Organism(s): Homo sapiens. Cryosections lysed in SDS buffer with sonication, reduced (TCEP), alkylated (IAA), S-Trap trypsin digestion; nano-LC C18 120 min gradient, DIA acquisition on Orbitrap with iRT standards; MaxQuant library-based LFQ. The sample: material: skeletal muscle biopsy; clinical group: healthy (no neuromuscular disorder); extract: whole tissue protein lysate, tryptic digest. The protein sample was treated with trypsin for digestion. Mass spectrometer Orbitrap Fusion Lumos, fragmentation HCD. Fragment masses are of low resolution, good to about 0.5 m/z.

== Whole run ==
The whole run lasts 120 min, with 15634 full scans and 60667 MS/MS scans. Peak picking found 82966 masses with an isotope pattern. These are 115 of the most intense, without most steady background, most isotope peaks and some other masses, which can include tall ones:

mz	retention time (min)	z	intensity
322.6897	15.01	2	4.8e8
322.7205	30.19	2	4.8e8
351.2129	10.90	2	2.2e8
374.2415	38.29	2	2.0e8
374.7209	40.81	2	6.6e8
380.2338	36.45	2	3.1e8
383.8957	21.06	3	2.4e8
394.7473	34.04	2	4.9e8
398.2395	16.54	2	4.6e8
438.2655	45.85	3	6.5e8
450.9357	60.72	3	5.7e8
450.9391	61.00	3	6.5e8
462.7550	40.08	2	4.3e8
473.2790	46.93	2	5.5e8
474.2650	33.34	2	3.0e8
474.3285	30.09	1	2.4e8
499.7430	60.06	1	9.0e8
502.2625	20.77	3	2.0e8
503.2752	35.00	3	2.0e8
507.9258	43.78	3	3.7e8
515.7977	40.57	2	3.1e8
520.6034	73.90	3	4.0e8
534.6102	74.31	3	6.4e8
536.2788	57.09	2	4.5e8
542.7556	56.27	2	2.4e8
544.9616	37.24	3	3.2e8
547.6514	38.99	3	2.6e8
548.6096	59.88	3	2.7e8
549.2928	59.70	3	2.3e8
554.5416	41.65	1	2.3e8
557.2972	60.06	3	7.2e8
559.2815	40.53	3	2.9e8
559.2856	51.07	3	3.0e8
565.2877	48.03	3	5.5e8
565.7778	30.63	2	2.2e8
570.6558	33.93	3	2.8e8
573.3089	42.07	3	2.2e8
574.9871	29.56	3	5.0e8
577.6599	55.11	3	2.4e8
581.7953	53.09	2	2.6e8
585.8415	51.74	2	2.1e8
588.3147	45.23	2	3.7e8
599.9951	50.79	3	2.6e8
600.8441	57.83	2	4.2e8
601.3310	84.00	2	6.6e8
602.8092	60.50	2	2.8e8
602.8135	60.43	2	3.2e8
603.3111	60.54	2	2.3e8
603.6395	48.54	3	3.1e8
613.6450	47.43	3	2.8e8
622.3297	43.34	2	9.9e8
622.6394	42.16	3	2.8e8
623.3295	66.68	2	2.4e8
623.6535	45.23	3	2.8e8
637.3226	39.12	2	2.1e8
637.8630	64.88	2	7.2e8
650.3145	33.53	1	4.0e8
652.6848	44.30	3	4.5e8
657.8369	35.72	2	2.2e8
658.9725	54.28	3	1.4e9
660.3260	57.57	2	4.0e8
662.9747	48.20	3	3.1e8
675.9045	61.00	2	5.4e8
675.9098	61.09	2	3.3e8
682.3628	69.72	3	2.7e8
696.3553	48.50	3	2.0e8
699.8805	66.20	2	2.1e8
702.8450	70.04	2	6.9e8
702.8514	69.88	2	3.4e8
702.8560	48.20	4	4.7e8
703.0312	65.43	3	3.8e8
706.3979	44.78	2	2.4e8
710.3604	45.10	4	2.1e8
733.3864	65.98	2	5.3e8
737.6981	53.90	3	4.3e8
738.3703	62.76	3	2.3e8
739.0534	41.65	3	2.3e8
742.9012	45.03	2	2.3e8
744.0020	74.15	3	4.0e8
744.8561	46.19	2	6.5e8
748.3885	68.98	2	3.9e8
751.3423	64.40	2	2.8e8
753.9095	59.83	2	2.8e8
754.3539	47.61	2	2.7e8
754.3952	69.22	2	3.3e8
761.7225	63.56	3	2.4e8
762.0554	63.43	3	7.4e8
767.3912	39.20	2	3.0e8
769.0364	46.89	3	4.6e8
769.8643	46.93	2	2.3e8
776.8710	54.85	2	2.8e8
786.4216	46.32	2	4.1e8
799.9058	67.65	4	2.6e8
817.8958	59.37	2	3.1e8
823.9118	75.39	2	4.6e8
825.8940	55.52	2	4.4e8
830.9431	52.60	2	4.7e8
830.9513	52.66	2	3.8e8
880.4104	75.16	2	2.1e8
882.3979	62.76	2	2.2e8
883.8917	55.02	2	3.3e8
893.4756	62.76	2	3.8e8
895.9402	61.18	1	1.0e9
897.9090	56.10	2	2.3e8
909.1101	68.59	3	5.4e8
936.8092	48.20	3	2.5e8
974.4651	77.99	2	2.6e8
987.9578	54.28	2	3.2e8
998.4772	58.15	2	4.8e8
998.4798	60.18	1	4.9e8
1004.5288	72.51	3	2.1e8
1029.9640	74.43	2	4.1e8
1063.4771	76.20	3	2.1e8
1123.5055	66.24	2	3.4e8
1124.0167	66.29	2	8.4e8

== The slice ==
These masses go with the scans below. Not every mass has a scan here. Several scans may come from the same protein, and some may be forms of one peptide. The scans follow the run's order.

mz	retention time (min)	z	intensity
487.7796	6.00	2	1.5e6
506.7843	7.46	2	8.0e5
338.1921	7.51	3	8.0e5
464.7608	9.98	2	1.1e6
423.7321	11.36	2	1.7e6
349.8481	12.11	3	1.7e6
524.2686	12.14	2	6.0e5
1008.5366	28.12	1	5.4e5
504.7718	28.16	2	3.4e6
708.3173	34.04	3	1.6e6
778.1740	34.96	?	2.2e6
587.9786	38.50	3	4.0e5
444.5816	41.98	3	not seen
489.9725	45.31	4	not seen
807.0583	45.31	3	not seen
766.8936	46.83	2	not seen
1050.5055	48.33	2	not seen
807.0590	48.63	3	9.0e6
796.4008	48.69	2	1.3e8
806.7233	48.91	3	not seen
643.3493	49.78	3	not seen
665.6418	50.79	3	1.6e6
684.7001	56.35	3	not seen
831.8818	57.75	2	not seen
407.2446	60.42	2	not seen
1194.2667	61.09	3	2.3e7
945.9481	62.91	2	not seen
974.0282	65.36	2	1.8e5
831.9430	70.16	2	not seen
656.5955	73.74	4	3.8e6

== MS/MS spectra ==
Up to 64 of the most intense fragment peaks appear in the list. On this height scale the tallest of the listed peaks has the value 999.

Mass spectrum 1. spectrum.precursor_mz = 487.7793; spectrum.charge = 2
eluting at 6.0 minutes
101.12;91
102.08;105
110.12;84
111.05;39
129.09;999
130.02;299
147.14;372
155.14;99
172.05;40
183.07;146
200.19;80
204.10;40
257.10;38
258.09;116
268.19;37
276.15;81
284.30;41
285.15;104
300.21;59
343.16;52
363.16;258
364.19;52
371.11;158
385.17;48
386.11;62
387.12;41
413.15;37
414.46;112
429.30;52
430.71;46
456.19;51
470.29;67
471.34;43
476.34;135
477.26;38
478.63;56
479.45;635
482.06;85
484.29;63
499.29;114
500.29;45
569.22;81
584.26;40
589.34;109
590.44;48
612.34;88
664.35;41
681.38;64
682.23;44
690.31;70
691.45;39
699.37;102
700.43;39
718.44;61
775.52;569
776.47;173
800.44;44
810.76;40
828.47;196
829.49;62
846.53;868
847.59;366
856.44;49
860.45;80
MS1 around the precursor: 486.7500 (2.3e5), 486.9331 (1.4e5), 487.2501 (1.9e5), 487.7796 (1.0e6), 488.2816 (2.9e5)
Marked peaks: 147.14 [y1 +K], 276.15 [y2 +E], 363.16 [y3 +S], 476.34 [y4 +L], 589.34 [y5 +I], 718.44 [y6 +E], 775.52 [y7 +G], 846.53 [y8 +A], 200.19 [b2 +KA], 257.10 [b3 +G], 386.11 [b4 +E], 499.29 [b5 +I], 612.34 [b6 +L], 699.37 [b7 +S], 828.47 [b8 +E], 129.09 [y1-H2O], 258.09 [y2-H2O], 183.07 [b2-NH3], 681.38 [b7-H2O], 101.12 [a1], 800.44 [a8], 364.19 [y3 M+1], 477.26 [y4 M+1], 500.29 [b5 M+1], 590.44 [y5 M+1], 776.47 [y7 M+1], 847.59 [y8 M+1]
Top hit: KAGEILSEK - low, 50%; or KAGELISEK - low, 50%
The I/L forms fit the peaks equally well.

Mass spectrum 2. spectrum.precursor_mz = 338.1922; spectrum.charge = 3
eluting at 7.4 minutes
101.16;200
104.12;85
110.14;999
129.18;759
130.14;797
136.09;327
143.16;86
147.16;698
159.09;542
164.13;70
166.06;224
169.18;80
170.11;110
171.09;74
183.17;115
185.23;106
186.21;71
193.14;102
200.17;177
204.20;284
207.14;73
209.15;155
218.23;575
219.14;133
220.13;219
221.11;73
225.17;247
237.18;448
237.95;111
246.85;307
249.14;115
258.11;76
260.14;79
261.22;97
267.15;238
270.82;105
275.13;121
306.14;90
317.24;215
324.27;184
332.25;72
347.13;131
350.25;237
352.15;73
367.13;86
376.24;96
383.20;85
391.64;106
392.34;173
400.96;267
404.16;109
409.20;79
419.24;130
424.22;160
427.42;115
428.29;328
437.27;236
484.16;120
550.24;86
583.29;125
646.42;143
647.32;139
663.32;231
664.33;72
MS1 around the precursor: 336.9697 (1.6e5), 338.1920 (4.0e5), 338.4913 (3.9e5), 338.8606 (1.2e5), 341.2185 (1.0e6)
Marked peaks: 147.16 [y1 +K], 218.23 [y2 +A], 317.24 [y3 +V], 159.09 [y3^2], 663.32 [y6 +SMQ], 400.96 [y7^2 +H], 350.25 [b3 +LVH], 437.27 [b4 +S], 129.18 [y1-H2O], 130.14 [y1-NH3], 200.17 [y2-H2O], 419.24 [b4-H2O], 185.23 [a2], 104.12 [imm. M], 110.14 [imm. H], 664.33 [y6 M+1]
Top hit: LVHSMQVAK - high, 99%

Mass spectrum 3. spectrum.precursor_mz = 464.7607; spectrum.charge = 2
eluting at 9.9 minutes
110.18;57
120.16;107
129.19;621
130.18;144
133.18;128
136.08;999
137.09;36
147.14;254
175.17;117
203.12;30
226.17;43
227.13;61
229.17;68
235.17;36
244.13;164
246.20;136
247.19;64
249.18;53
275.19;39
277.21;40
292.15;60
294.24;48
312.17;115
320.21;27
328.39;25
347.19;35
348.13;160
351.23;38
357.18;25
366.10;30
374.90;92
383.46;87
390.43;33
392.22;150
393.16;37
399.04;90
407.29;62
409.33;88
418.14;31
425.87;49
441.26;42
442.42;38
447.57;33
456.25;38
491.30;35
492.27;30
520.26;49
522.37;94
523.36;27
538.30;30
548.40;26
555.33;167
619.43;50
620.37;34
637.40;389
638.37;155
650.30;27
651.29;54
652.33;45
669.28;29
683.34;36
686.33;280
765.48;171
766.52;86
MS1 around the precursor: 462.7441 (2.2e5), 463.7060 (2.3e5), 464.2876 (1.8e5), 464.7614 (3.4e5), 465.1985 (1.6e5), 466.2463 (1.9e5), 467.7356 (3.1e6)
Marked peaks: 147.14 [y1 +K], 246.20 [y2 +V], 409.33 [y3 +Y], 522.37 [y4 +L], 637.40 [y5 +D], 765.48 [y6 +K], 383.46 [y6^2], 292.15 [b2 +YK], 407.29 [b3 +D], 520.26 [b4 +L], 683.34 [b5 +Y], 129.19 [y1-H2O], 229.17 [y2-NH3], 392.22 [y3-NH3], 619.43 [y5-H2O], 275.19 [b2-NH3], 393.16 [y3-NH3 M+1], 523.36 [y4 M+1], 638.37 [y5 M+1], 766.52 [y6 M+1]
Top hit: YKDLYVK - high, 99%

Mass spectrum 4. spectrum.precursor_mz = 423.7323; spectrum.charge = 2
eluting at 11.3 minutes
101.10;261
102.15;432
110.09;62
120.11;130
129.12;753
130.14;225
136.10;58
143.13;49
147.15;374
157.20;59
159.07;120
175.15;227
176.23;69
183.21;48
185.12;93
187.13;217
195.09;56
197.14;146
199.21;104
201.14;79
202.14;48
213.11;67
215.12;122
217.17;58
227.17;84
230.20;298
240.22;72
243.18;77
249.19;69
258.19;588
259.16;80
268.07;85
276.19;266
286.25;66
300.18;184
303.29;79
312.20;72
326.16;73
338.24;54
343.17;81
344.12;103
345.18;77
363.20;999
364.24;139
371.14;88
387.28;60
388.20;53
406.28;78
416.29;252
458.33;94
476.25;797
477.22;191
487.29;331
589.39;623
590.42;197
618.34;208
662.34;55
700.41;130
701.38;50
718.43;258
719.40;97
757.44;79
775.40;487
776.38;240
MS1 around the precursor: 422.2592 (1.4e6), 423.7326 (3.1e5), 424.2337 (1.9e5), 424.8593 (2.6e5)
Marked peaks: 147.15 [y1 +K], 276.19 [y2 +E], 363.20 [y3 +S], 476.25 [y4 +L], 589.39 [y5 +I], 718.43 [y6 +E], 775.40 [y7 +G], 129.12 [b2 +AG], 258.19 [b3 +E], 371.14 [b4 +I], 700.41 [b7 +LSE], 458.33 [y4-H2O], 757.44 [y7-H2O], 240.22 [b3-H2O], 101.10 [a2], 230.20 [a3], 364.24 [y3 M+1], 477.22 [y4 M+1], 590.42 [y5 M+1], 719.40 [y6 M+1], 776.38 [y7 M+1]
Top hit: AGEILSEK - low, 50%; or AGELISEK - low, 50%
The I/L forms fit the peaks equally well.

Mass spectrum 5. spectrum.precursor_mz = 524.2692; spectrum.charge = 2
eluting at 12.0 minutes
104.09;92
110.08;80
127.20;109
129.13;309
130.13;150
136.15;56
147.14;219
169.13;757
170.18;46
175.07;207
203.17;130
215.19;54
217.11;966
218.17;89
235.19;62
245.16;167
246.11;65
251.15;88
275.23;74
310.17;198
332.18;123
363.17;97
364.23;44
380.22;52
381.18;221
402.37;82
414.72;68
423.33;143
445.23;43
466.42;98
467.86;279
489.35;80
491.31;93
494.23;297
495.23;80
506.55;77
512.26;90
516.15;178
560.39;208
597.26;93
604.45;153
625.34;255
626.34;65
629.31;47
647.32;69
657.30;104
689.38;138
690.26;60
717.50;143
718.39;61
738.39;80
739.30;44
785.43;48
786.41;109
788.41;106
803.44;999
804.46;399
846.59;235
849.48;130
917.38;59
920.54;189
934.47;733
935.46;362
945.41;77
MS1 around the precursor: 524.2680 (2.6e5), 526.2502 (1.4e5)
Marked peaks: 147.14 [y1 +K], 310.17 [y2 +Y], 423.33 [y3 +L], 560.39 [y4 +H], 689.38 [y5 +E], 803.44 [y6 +N], 402.37 [y6^2], 934.47 [y7 +M], 467.86 [y7^2], 245.16 [b2 +IM], 625.34 [b5 +NEH], 738.39 [b6 +L], 129.13 [y1-H2O], 785.43 [y6-H2O], 786.41 [y6-NH3], 917.38 [y7-NH3], 217.11 [a2], 597.26 [a5], 104.09 [imm. M], 110.08 [imm. H], 136.15 [imm. Y], 626.34 [b5 M+1], 690.26 [y5 M+1], 739.30 [b6 M+1], 804.46 [y6 M+1], 935.46 [y7 M+1]
Top hit: IMNEHLYK - high, 99%

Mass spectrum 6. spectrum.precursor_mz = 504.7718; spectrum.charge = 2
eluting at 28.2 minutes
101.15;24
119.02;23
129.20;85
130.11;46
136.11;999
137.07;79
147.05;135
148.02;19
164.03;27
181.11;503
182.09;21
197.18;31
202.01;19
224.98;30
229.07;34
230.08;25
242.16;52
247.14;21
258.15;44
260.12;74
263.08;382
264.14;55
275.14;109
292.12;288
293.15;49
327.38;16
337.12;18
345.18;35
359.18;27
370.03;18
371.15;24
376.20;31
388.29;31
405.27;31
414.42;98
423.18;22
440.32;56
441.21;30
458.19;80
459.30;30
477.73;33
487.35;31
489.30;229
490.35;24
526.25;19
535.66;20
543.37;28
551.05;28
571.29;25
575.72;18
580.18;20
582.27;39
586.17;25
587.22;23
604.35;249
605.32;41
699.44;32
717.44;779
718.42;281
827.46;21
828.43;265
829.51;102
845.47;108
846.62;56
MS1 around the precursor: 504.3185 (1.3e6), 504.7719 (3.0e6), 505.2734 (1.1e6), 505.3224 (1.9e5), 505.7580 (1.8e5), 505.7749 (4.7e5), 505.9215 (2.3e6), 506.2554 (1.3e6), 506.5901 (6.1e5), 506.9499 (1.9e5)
Marked peaks: 147.05 [y1 +K], 260.12 [y2 +L], 388.29 [y3 +Q], 489.30 [y4 +T], 604.35 [y5 +D], 717.44 [y6 +L], 359.18 [y6^2], 845.47 [y7 +Q], 292.12 [b2 +YQ], 405.27 [b3 +L], 129.20 [y1-H2O], 242.16 [y2-H2O], 699.44 [y6-H2O], 827.46 [y7-H2O], 828.43 [y7-NH3], 414.42 [y7-H2O^2], 275.14 [b2-NH3], 490.35 [y4 M+1], 605.32 [y5 M+1], 718.42 [y6 M+1], 829.51 [y7-NH3 M+1], 846.62 [y7 M+1]
Top hit: YQLDTQLK - high, 99%

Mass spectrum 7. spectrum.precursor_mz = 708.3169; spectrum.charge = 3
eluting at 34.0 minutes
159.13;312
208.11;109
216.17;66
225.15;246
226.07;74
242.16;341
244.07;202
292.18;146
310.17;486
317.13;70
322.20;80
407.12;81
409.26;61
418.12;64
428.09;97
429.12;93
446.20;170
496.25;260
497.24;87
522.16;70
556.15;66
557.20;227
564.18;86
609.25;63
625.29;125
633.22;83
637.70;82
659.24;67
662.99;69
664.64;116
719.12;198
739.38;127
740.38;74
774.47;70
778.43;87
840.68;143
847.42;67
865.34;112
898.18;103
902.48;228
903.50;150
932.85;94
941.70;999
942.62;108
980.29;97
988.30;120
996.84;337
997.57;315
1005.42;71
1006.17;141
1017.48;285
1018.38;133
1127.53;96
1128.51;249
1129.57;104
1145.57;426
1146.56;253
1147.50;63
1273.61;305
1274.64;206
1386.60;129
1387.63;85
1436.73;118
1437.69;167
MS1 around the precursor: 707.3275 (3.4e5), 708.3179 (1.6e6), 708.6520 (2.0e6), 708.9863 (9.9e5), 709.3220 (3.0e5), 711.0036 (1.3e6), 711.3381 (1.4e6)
Marked peaks: 310.17 [y2 +YK], 496.25 [y3 +W], 625.29 [y4 +E], 739.38 [y5 +N], 902.48 [y6 +Y], 1017.48 [y7 +D], 1145.57 [y8 +Q], 1273.61 [y9 +K], 637.70 [y9^2], 1436.73 [y10 +Y], 719.12 [y10^2], 840.68 [y12^2 +NE], 898.18 [y13^2 +D], 941.70 [y14^2 +S], 1005.42 [y15^2 +Q], 242.16 [b2 +IQ], 292.18 [y2-H2O], 1127.53 [y8-H2O], 1128.51 [y8-NH3], 774.47 [y11-H2O^2], 225.15 [b2-NH3], 659.24 [a6], 159.13 [imm. W], 497.24 [y3 M+1], 740.38 [y5 M+1], 903.50 [y6 M+1], 1018.38 [y7 M+1], 1129.57 [y8-NH3 M+1], 1146.56 [y8 M+1], 1274.64 [y9 M+1]
Top hit: IQSDNEYKQDYNEWYK - high, 99%

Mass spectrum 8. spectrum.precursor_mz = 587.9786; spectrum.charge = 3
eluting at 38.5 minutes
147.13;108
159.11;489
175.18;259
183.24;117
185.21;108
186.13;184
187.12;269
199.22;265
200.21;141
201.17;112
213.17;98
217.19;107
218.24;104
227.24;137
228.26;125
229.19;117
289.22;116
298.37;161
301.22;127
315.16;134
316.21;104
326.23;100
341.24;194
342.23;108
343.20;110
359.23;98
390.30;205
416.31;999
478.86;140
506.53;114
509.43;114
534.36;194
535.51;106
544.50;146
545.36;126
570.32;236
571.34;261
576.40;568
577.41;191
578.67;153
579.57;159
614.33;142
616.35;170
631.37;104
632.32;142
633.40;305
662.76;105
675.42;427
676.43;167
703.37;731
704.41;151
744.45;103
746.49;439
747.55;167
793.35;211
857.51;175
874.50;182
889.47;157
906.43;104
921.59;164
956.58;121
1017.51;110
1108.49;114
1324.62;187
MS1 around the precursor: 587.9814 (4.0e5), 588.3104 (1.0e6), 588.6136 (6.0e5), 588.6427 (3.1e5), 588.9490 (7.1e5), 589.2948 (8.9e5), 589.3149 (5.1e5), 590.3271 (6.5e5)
Marked peaks: 147.13 [y1 +K], 289.22 [y3 +AA], 390.30 [y4 +T], 576.40 [y6 +SV], 675.42 [y7 +V], 921.59 [y9 +DM], 631.37 [b5], 956.58 [b8 +PLD], 478.86 [b8^2], 544.50 [b9^2 +M], 213.17 [b2-NH3], 614.33 [b5-NH3], 577.41 [y6 M+1], 676.43 [y7 M+1]
Top hit: TKYHTPLDMVSVTAAK - high, 99%

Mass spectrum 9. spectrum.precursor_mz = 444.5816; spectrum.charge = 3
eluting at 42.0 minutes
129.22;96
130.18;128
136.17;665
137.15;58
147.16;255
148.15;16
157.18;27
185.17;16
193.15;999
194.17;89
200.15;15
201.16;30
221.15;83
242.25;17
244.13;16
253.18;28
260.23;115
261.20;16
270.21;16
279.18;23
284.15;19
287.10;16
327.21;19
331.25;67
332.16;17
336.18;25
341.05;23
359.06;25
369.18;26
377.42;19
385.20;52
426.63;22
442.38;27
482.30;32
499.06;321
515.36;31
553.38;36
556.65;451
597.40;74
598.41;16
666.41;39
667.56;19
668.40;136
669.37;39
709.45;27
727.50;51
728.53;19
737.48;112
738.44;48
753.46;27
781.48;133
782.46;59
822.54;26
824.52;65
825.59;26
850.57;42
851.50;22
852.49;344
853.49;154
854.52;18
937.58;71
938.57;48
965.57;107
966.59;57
Marked peaks: 147.16 [y1 +K], 260.23 [y2 +I], 331.25 [y3 +A], 515.36 [y5 +AI], 727.50 [y7 +PD], 442.38 [y8^2 +R], 499.06 [y9^2 +L], 556.65 [y10^2 +D], 221.15 [b2 +GY], 336.18 [b3 +D], 129.22 [y1-H2O], 130.18 [y1-NH3], 709.45 [y7-H2O], 193.15 [a2], 136.17 [imm. Y], 728.53 [y7 M+1]
Top hit: GYDLRPDAIAIK - high, 99%

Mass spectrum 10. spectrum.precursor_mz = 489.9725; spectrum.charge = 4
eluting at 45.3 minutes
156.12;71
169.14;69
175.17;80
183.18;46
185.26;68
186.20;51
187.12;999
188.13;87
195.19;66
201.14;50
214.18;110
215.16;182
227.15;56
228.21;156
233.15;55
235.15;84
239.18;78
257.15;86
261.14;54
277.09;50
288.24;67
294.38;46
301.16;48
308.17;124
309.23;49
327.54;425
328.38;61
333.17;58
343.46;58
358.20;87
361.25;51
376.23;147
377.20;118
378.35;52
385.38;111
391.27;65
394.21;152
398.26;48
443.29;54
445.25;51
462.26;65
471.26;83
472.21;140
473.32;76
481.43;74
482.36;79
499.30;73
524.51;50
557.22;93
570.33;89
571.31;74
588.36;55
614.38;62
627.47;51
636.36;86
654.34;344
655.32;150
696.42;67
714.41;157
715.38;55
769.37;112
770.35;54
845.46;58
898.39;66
Marked peaks: 156.12 [y1 +H], 257.15 [y2 +T], 394.21 [y3 +H], 557.22 [y4 +Y], 654.34 [y5 +P], 327.54 [y5^2], 769.37 [y6 +D], 898.39 [y7 +E], 215.16 [b2 +DV], 239.18 [y2-H2O], 376.23 [y3-H2O], 636.36 [y5-H2O], 187.12 [a2], 385.38 [y6^2 or b4], 655.32 [y5 M+1], 770.35 [y6 M+1]
Top hit: DVLGHYVGSMEDPYHTH - high, 99%

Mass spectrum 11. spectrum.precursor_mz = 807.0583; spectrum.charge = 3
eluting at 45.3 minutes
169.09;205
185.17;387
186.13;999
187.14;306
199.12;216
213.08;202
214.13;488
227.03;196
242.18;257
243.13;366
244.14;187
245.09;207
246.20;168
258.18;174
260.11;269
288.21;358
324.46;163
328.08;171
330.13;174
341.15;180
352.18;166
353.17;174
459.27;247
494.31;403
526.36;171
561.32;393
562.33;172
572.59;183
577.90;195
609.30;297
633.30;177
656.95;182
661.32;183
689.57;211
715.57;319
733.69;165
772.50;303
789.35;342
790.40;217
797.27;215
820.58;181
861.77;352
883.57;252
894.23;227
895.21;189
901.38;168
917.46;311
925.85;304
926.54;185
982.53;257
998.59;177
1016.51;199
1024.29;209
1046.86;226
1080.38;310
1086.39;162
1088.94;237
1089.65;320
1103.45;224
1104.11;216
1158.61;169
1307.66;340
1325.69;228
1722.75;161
Marked peaks: 260.11 [y2 +LK], 494.31 [y4 +SF], 609.30 [y5 +N[Deamidated]], 772.50 [y6 +Y], 901.38 [y7 +E], 1016.51 [y8 +D], 1307.66 [y10 +YK], 1722.75 [y14], 861.77 [y14^2], 925.85 [y15^2 +Q], 982.53 [y16^2 +I], 1046.86 [y17^2 +Q], 1103.45 [y18^2 +N], 214.13 [b2 +NV], 328.08 [b3 +N], 1080.38 [b18^2], 242.18 [y2-H2O], 186.13 [a2]
Top hit: NVNQIQSDNVYKDEYN[Deamidated]SFLK - fairly high, 90%

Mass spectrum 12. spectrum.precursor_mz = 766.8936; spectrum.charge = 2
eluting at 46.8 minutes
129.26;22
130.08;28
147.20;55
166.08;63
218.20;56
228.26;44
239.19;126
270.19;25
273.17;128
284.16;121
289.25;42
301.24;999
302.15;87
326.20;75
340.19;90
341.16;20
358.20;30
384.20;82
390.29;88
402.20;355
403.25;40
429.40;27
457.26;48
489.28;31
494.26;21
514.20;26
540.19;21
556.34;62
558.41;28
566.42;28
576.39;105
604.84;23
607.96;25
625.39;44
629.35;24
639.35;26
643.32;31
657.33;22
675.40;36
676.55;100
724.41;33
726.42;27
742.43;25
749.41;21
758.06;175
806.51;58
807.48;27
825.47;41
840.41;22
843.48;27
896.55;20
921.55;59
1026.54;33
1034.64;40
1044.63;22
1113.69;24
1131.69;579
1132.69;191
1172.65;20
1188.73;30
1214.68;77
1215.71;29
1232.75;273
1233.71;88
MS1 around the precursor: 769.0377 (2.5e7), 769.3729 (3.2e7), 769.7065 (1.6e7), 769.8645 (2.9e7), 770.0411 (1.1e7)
Compared with scan 8, this peptide measures about 229.14 Da lighter. Recurring here: that scan's y1, y3, y4, y6, y7 and y9. Moved by the same mass: that scan's b5 to 402.20 (b3 here).
Marked peaks: 147.20 [y1 +K], 218.20 [y2 +A], 289.25 [y3 +A], 390.29 [y4 +T], 489.28 [y5 +V], 576.39 [y6 +S], 675.40 [y7 +V], 806.51 [y8 +M], 921.55 [y9 +D], 1034.64 [y10 +L], 1131.69 [y11 +P], 566.42 [y11^2], 1232.75 [y12 +T], 301.24 [b2 +YH], 402.20 [b3 +T], 1044.63 [b9], 129.26 [y1-H2O], 130.08 [y1-NH3], 558.41 [y6-H2O], 1113.69 [y11-H2O], 1214.68 [y12-H2O], 676.55 [y13-H2O^2], 284.16 [b2-NH3], 384.20 [b3-H2O], 840.41 [b7-H2O], 1026.54 [b9-H2O], 273.17 [a2], 758.06 [precursor-H2O^2], 403.25 [b3 M+1], 807.48 [y8 M+1], 1132.69 [y11 M+1], 1233.71 [y12 M+1]
Top hit: YHTPLDMVSVTAAK - high, 99%

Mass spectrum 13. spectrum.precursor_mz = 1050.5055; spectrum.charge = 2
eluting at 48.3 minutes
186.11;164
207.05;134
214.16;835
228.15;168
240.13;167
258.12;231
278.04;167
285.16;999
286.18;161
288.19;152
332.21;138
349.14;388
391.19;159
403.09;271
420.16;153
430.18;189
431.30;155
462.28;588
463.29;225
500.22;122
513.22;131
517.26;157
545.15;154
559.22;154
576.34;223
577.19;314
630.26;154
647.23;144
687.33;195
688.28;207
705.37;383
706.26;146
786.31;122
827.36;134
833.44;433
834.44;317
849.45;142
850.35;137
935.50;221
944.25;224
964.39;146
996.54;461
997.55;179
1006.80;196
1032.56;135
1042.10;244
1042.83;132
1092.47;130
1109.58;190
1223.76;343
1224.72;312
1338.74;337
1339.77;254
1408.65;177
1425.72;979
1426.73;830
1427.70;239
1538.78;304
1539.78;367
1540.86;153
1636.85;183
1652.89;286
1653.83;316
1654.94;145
Marked peaks: 462.28 [y3 +WEK], 577.19 [y4 +D], 705.37 [y5 +Q], 833.44 [y6 +K], 996.54 [y7 +Y], 1109.58 [y8 +L], 1223.76 [y9 +N], 1338.74 [y10 +D], 1425.72 [y11 +S], 1538.78 [y12 +L], 1652.89 [y13 +N], 944.25 [y15^2 +AY], 214.16 [b2 +VN], 285.16 [b3 +A], 258.12 [y2-H2O], 559.22 [y4-H2O], 687.33 [y5-H2O], 688.28 [y5-NH3], 1408.65 [y11-NH3], 430.18 [b4-H2O], 545.15 [b5-NH3], 186.11 [a2], 849.45 [a8], 463.29 [y3 M+1], 706.26 [y5 M+1], 997.55 [y7 M+1], 1224.72 [y9 M+1], 1339.77 [y10 M+1], 1426.73 [y11 M+1], 1653.83 [y13 M+1]
Top hit: VNAYNLSDNLYKQDWEK - high, 99%

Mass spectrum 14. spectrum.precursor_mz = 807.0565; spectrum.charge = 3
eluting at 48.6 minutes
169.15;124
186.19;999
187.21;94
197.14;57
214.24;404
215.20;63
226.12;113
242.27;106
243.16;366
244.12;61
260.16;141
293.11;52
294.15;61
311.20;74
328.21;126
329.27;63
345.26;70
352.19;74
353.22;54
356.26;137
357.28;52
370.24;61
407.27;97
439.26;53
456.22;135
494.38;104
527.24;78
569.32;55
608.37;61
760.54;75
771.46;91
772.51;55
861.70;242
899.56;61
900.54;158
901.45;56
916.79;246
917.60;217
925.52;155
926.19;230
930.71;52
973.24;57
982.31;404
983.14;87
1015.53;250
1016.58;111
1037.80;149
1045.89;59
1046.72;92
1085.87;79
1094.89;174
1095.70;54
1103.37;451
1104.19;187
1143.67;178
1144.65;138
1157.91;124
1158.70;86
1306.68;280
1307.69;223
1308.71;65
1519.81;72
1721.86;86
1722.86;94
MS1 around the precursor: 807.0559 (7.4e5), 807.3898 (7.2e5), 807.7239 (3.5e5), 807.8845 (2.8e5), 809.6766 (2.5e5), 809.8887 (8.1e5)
Marked peaks: 260.16 [y2 +LK], 407.27 [y3 +F], 494.38 [y4 +S], 608.37 [y5 +N], 771.46 [y6 +Y], 900.54 [y7 +E], 1015.53 [y8 +D], 1143.67 [y9 +K], 1306.68 [y10 +Y], 1519.81 [y12 +NV], 760.54 [y12^2], 1721.86 [y14 +SD], 861.70 [y14^2], 925.52 [y15^2 +Q], 982.31 [y16^2 +I], 1103.37 [y18^2 +NQ], 214.24 [b2 +NV], 328.21 [b3 +N], 456.22 [b4 +Q], 569.32 [b5 +I], 899.56 [b8 +QSD], 242.27 [y2-H2O], 243.16 [y2-NH3], 973.24 [y16-H2O^2], 197.14 [b2-NH3], 311.20 [b3-NH3], 439.26 [b4-NH3], 186.19 [a2], 772.51 [y6 M+1], 901.45 [y7 M+1], 1016.58 [y8 M+1], 1144.65 [y9 M+1], 1307.69 [y10 M+1], 1722.86 [y14 M+1]
Top hit: NVNQIQSDNVYKDEYNSFLK with an M+1 precursor - fairly high, 85%

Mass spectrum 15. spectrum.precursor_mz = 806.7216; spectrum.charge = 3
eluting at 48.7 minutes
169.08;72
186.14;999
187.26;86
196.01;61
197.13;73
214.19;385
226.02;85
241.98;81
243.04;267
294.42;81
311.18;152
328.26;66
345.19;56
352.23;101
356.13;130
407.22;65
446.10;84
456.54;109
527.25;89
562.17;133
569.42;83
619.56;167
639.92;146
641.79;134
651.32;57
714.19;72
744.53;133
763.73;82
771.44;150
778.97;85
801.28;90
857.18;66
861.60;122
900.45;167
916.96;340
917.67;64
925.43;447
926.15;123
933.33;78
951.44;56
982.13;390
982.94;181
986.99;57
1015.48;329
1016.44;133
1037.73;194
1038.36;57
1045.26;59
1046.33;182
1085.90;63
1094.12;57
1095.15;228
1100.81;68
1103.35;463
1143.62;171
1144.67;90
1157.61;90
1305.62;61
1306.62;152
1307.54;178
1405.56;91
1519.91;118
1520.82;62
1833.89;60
Compared with scan 11, the neutral mass is about 1.01 Da lighter. Recurring here: that scan's b2, b3, y14^2, y15^2, y16^2 and y18^2.
Marked peaks: 407.22 [y3 +FLK], 771.44 [y6 +YNS], 900.45 [y7 +E], 1015.48 [y8 +D], 1143.62 [y9 +K], 1306.62 [y10 +Y], 1519.91 [y12 +NV], 861.60 [y14^2 +SD], 925.43 [y15^2 +Q], 982.13 [y16^2 +I], 1046.33 [y17^2 +Q], 1103.35 [y18^2 +N], 214.19 [b2 +NV], 328.26 [b3 +N], 569.42 [b5 +QI], 1094.12 [y18-H2O^2], 196.01 [b2-H2O], 197.13 [b2-NH3], 311.18 [b3-NH3], 186.14 [a2], 1016.44 [y8 M+1], 1144.67 [y9 M+1], 1520.82 [y12 M+1]
Top hit: NVNQIQSDNVYKDEYNSFLK - high, 99%

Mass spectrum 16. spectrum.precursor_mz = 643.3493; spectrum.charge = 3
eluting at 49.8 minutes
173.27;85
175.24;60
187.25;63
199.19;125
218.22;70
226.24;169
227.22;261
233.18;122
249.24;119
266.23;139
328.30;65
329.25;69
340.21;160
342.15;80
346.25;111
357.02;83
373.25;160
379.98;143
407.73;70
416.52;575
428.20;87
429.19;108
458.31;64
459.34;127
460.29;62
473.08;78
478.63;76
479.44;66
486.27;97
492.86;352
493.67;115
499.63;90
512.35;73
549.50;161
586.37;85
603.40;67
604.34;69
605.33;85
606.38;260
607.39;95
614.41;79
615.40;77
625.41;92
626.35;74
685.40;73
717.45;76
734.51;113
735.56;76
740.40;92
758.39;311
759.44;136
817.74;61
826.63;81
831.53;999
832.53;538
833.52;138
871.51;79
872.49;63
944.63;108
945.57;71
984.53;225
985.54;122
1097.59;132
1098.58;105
Marked peaks: 218.22 [y2 +AK], 346.25 [y3 +Q], 459.34 [y4 +I], 606.38 [y5 +F], 734.51 [y6 +Q], 831.53 [y7 +P], 416.52 [y7^2], 944.63 [y8 +L], 473.08 [y8^2], 266.23 [b2 +HK], 429.19 [b3 +Y], 758.39 [b6 +TID], 379.98 [b6^2], 428.20 [b7^2 +P], 984.53 [b8 +E], 492.86 [b8^2], 1097.59 [b9 +L], 549.50 [b9^2], 328.30 [y3-H2O], 329.25 [y3-NH3], 717.45 [y6-NH3], 249.24 [b2-NH3], 512.35 [b4-H2O], 625.41 [b5-H2O], 740.40 [b6-H2O], 607.39 [y5 M+1], 759.44 [b6 M+1], 832.53 [y7 M+1], 945.57 [y8 M+1], 985.54 [b8 M+1], 1098.58 [b9 M+1]
Top hit: HKYTIDPELPQFIQAK - high, 99%

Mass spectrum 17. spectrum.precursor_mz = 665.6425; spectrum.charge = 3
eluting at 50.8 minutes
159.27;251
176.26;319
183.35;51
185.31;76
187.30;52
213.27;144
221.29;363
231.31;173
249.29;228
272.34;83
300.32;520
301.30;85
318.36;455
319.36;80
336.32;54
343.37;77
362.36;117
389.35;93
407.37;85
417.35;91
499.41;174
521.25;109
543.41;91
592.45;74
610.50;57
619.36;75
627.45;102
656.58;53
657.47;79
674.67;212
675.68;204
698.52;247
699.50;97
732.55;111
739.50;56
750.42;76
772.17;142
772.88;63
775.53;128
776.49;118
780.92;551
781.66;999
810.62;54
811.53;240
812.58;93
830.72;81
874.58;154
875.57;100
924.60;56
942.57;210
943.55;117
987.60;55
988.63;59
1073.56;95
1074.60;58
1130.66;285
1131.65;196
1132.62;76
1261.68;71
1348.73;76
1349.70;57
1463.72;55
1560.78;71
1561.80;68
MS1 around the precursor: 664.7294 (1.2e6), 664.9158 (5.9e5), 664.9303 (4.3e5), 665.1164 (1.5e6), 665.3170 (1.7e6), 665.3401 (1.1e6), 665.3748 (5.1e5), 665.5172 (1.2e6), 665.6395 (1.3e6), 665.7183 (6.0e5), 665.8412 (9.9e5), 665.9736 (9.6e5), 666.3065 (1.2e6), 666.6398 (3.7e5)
Marked peaks: 362.36 [y3 +NTK], 499.41 [y4 +H], 627.45 [y5 +Q], 698.52 [y6 +A], 811.53 [y7 +L], 1261.68 [y11], 1348.73 [y12 +S], 1463.72 [y13 +D], 732.55 [y13^2], 1560.78 [y14 +P], 780.92 [y14^2], 521.25 [y14^3], 830.72 [y15^2 +V], 924.60 [y17^2 +TS], 249.29 [b2 +FT], 336.32 [b3 +S], 543.41 [b10^2], 610.50 [y5-NH3], 772.17 [y14-H2O^2], 318.36 [b3-H2O], 417.35 [b4-H2O], 221.29 [a2], 407.37 [a4], 619.36 [a6], 231.31 [y2-NH3 or b2-H2O], 699.50 [y6 M+1], 812.58 [y7 M+1], 1349.70 [y12 M+1], 1561.80 [y14 M+1]
Top hit: FTSVPDSM[Oxidation]GM[Oxidation]VLAQHNTK - fairly high, 90%

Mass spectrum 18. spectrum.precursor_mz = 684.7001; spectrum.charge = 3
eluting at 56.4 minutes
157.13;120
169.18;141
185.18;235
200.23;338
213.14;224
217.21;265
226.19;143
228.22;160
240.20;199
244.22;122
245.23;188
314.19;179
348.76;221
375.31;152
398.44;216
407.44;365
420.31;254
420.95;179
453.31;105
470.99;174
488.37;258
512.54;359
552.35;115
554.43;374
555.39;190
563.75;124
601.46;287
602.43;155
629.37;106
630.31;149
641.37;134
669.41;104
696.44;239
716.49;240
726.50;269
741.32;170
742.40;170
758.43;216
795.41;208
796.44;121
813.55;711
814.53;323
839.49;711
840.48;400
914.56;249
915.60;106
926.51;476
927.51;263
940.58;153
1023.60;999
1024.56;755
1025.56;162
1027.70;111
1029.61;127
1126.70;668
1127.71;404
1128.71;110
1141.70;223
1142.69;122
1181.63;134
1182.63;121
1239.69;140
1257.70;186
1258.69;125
Marked peaks: 375.31 [y3 +LSR], 488.37 [y4 +L], 601.46 [y5 +I], 716.49 [y6 +D], 813.55 [y7 +P], 407.44 [y7^2], 914.56 [y8 +T], 1029.61 [y9 +D], 1126.70 [y10 +P], 1257.70 [y11 +M], 629.37 [y11^2], 244.22 [b2 +DK], 696.44 [b6], 348.76 [b6^2], 795.41 [b7 +V], 398.44 [b7^2], 926.51 [b8 +M], 1023.60 [b9 +P], 512.54 [b9^2], 1239.69 [b11 +DT], 726.50 [b13^2 +PD], 839.49 [b15^2 +IL], 157.13 [y1-H2O], 226.19 [b2-H2O], 796.44 [b7 M+1], 814.53 [y7 M+1], 915.60 [y8 M+1], 927.51 [b8 M+1], 1024.56 [b9 M+1], 1127.71 [y10 M+1], 1258.69 [y11 M+1]
Top hit: DKTTIHVMPDTPDILLSR - high, 99%

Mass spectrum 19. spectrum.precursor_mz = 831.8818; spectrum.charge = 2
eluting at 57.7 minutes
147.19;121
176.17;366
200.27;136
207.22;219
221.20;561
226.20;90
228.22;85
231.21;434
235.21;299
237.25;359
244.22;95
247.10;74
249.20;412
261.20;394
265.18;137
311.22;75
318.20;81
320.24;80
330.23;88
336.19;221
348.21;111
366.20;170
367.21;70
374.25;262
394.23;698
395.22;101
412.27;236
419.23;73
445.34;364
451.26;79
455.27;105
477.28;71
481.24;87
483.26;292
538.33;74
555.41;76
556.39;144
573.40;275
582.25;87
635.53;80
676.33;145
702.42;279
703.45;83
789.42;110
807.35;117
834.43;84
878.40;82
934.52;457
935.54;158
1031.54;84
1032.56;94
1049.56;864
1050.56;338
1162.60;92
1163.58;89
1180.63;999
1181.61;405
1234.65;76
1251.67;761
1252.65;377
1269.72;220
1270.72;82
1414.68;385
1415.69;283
Marked peaks: 147.19 [y1 +K], 261.20 [y2 +N], 374.25 [y3 +L], 445.34 [y4 +A], 573.40 [y5 +Q], 702.42 [y6 +E], 934.52 [y8 +TM], 1049.56 [y9 +D], 1180.63 [y10 +M], 1251.67 [y11 +A], 1414.68 [y12 +Y], 249.20 [b2 +FT], 412.27 [b3 +Y], 483.26 [b4 +A], 244.22 [y2-NH3], 555.41 [y5-H2O], 556.39 [y5-NH3], 1031.54 [y9-H2O], 1032.56 [y9-NH3], 1162.60 [y10-H2O], 1234.65 [y11-NH3], 231.21 [b2-H2O], 394.23 [b3-H2O], 221.20 [a2], 455.27 [a4], 395.22 [b3-H2O M+1], 703.45 [y6 M+1], 935.54 [y8 M+1], 1050.56 [y9 M+1], 1181.61 [y10 M+1], 1252.65 [y11 M+1], 1415.69 [y12 M+1]
Top hit: FTYAMDTMEQALNK - high, 99%

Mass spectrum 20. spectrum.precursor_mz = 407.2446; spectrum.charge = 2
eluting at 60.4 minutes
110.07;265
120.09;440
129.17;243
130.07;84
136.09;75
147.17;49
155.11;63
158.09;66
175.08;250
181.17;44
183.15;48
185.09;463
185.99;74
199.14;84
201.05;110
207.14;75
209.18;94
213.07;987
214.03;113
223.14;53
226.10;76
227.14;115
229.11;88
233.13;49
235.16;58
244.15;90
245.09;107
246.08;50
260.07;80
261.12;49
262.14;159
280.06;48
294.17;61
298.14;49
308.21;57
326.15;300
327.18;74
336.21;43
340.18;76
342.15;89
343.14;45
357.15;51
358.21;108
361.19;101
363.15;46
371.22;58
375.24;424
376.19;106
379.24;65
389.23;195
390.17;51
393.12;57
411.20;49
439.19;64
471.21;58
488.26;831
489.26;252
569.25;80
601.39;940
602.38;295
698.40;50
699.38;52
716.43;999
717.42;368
Compared with scan 18, this peptide measures about 1238.60 Da lighter. Shared peaks include scan 18's y3, y4, y5 and y6.
Marked peaks: 175.08 [y1 +R], 262.14 [y2 +S], 375.24 [y3 +L], 488.26 [y4 +L], 601.39 [y5 +I], 716.43 [y6 +D], 213.07 [b2 +PD], 326.15 [b3 +I], 439.19 [b4 +L], 158.09 [y1-NH3], 244.15 [y2-H2O], 245.09 [y2-NH3], 357.15 [y3-H2O], 358.21 [y3-NH3], 698.40 [y6-H2O], 699.38 [y6-NH3], 308.21 [b3-H2O], 185.09 [a2], 298.14 [a3], 376.19 [y3 M+1], 489.26 [y4 M+1], 602.38 [y5 M+1], 717.42 [y6 M+1]
Top hit: PDILLSR - high, 99%

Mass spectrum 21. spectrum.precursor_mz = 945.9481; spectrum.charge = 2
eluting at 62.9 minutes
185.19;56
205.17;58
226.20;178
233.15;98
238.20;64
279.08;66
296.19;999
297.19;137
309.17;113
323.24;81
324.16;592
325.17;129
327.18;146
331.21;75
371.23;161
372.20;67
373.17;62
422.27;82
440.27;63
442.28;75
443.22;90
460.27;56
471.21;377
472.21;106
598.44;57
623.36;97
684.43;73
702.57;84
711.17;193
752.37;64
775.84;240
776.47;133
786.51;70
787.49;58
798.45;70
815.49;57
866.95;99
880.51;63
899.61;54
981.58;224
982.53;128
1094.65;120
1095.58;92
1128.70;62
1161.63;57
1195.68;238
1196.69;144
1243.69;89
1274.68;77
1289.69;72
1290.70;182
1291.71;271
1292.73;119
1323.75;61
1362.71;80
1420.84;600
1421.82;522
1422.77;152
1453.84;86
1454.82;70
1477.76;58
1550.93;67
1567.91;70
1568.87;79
Marked peaks: 331.21 [y3 +AIK], 460.27 [y4 +E], 623.36 [y5 +Y], 752.37 [y6 +E], 880.51 [y7 +Q], 981.58 [y8 +T], 1094.65 [y9 +I], 1195.68 [y10 +T], 598.44 [y10^2], 1323.75 [y11 +Q], 1420.84 [y12 +P], 711.17 [y12^2], 1567.91 [y13 +F], 324.16 [b2 +C[Carbamidomethyl]Y], 471.21 [b3 +F], 442.28 [y4-H2O], 1550.93 [y13-NH3], 296.19 [a2], 443.22 [a3], 472.21 [b3 M+1], 982.53 [y8 M+1], 1095.58 [y9 M+1], 1196.69 [y10 M+1], 1421.82 [y12 M+1], 1568.87 [y13 M+1]
Top hit: C[Carbamidomethyl]YFPQTITQEYEAIK - high, 99%

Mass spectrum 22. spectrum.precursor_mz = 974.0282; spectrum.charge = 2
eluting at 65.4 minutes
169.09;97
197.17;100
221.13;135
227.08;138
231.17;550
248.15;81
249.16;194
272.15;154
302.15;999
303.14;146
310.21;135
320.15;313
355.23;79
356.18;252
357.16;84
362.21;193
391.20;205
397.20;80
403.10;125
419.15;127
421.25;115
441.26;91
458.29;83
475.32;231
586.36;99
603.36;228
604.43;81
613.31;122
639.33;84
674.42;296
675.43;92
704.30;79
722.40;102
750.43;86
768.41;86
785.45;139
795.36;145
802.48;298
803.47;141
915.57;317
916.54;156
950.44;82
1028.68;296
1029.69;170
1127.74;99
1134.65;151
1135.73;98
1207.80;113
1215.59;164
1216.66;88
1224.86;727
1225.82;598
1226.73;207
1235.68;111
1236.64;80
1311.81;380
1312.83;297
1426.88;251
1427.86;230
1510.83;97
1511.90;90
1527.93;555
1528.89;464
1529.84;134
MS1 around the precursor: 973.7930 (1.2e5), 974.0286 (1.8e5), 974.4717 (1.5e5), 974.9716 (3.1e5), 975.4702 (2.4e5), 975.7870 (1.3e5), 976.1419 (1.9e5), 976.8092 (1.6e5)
Marked peaks: 248.15 [y2 +TK], 362.21 [y3 +N], 475.32 [y4 +L], 604.43 [y5 +Q[Deamidated]], 675.43 [y6 +A], 803.47 [y7 +Q], 916.54 [y8 +L], 1029.69 [y9 +L], 613.31 [y11^2 +PV], 1312.83 [y12 +S], 1427.86 [y13 +D], 1528.89 [y14 +T], 249.16 [b2 +FT], 320.15 [b3 +A], 419.15 [b4 +V], 722.40 [b7 +TDS], 458.29 [y4-NH3], 586.36 [y5-H2O], 785.45 [y7-H2O], 1207.80 [y11-H2O], 1510.83 [y14-H2O], 231.17 [b2-H2O], 302.15 [b3-H2O], 704.30 [b7-H2O], 221.13 [a2], 391.20 [a4], 1511.90 [y14-H2O M+1], 1529.84 [y14 M+1]
Top hit: FTAVTDSPVLLQAQ[Deamidated]LNTK - low, 60%; or FTAVTDSPVLLQ[Deamidated]AQLNTK - very low, 25%; or FTAVTDSPVLLQAQLNTK with an M+1 precursor - very low, 10%

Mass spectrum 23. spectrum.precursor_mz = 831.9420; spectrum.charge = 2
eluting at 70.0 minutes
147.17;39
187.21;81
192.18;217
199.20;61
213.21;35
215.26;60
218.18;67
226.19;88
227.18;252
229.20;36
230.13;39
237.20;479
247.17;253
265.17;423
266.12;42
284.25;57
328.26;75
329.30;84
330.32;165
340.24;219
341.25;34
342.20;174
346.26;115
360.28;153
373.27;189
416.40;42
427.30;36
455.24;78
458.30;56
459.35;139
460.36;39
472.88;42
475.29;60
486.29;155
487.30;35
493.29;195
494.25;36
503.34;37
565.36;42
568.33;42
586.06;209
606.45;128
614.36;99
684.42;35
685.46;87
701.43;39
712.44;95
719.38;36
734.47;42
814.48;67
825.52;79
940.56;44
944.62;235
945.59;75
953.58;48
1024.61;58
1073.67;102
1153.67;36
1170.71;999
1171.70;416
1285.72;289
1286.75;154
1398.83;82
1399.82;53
Relative to scan 16, the neutral mass is about 265.16 Da lighter. Shared peaks include scan 16's y2, y3, y4, y5, y6, y7^2, y8 and y8^2. Moved by the same mass: scan 16's b6 to 493.29 (b4 here), b8 to 719.38 (b6 here).
Marked peaks: 147.17 [y1 +K], 218.18 [y2 +A], 346.26 [y3 +Q], 459.35 [y4 +I], 606.45 [y5 +F], 734.47 [y6 +Q], 416.40 [y7^2 +P], 944.62 [y8 +L], 472.88 [y8^2], 1073.67 [y9 +E], 1170.71 [y10 +P], 586.06 [y10^2], 1285.72 [y11 +D], 1398.83 [y12 +I], 265.17 [b2 +YT], 493.29 [b4 +ID], 719.38 [b6 +PE], 328.26 [y3-H2O], 329.30 [y3-NH3], 1153.67 [y10-NH3], 247.17 [b2-H2O], 360.28 [b3-H2O], 475.29 [b4-H2O], 701.43 [b6-H2O], 237.20 [a2], 460.36 [y4 M+1], 494.25 [b4 M+1], 945.59 [y8 M+1], 1171.70 [y10 M+1], 1286.75 [y11 M+1], 1399.82 [y12 M+1]
Top hit: YTIDPELPQFIQAK - high, 99%

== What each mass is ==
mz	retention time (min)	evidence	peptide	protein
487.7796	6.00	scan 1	KAGEILSEK (I or L uncertain)	NEB (or a close relative)
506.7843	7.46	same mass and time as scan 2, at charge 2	LVHSMQVAK	NEB
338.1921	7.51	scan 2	LVHSMQVAK	NEB
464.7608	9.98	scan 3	YKDLYVK	NEB
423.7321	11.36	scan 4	AGEILSEK (I or L uncertain)	NEB (or a close relative)
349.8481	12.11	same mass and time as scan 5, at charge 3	IMNEHLYK	NEB
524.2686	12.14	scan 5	IMNEHLYK	NEB
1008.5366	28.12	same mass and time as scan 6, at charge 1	YQLDTQLK	NEB
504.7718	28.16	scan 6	YQLDTQLK	NEB
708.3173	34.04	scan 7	IQSDNEYKQDYNEWYK	NEB
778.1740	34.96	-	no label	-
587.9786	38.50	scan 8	TKYHTPLDMVSVTAAK	NEB
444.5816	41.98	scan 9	GYDLRPDAIAIK	NEB
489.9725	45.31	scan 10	DVLGHYVGSMEDPYHTH	NEB
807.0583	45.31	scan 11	NVNQIQSDNVYKDEYN[Deamidated]SFLK	NEB
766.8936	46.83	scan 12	YHTPLDMVSVTAAK	NEB
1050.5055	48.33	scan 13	VNAYNLSDNLYKQDWEK	NEB
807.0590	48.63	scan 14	NVNQIQSDNVYKDEYNSFLK with an M+1 precursor	NEB
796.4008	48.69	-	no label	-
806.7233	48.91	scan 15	NVNQIQSDNVYKDEYNSFLK	NEB
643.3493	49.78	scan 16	HKYTIDPELPQFIQAK	NEB
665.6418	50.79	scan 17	FTSVPDSM[Oxidation]GM[Oxidation]VLAQHNTK	NEB
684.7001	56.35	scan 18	DKTTIHVMPDTPDILLSR	NEB
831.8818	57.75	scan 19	FTYAMDTMEQALNK	NEB
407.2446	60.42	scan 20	PDILLSR	NEB
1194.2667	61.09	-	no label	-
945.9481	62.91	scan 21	C[Carbamidomethyl]YFPQTITQEYEAIK	NEB
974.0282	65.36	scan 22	FTAVTDSPVLLQAQ[Deamidated]LNTK (modification uncertain)	NEB
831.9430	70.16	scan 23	YTIDPELPQFIQAK	NEB
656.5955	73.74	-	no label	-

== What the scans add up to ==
- Scans 1, 2, 3, 4, 5, 6, 7, 8, 9, 10, 11, 12, 13, 14, 15, 16, 17, 18, 19, 20, 21, 22 and 23: 21 peptides of Nebulin (NEB, P20929). These scans cover residues 551-567, 655-662, 669-692, 716-730, 749-766, 1426-1445, 1481-1498, 1514-1529, 1623-1638, 1706-1714, 1725-1738, 1756-1773, 1795-1806, 1987-1994, 2087-2095 and 2162-2177 of its 8525 residues. 2 of the peptides could also come from a close relative.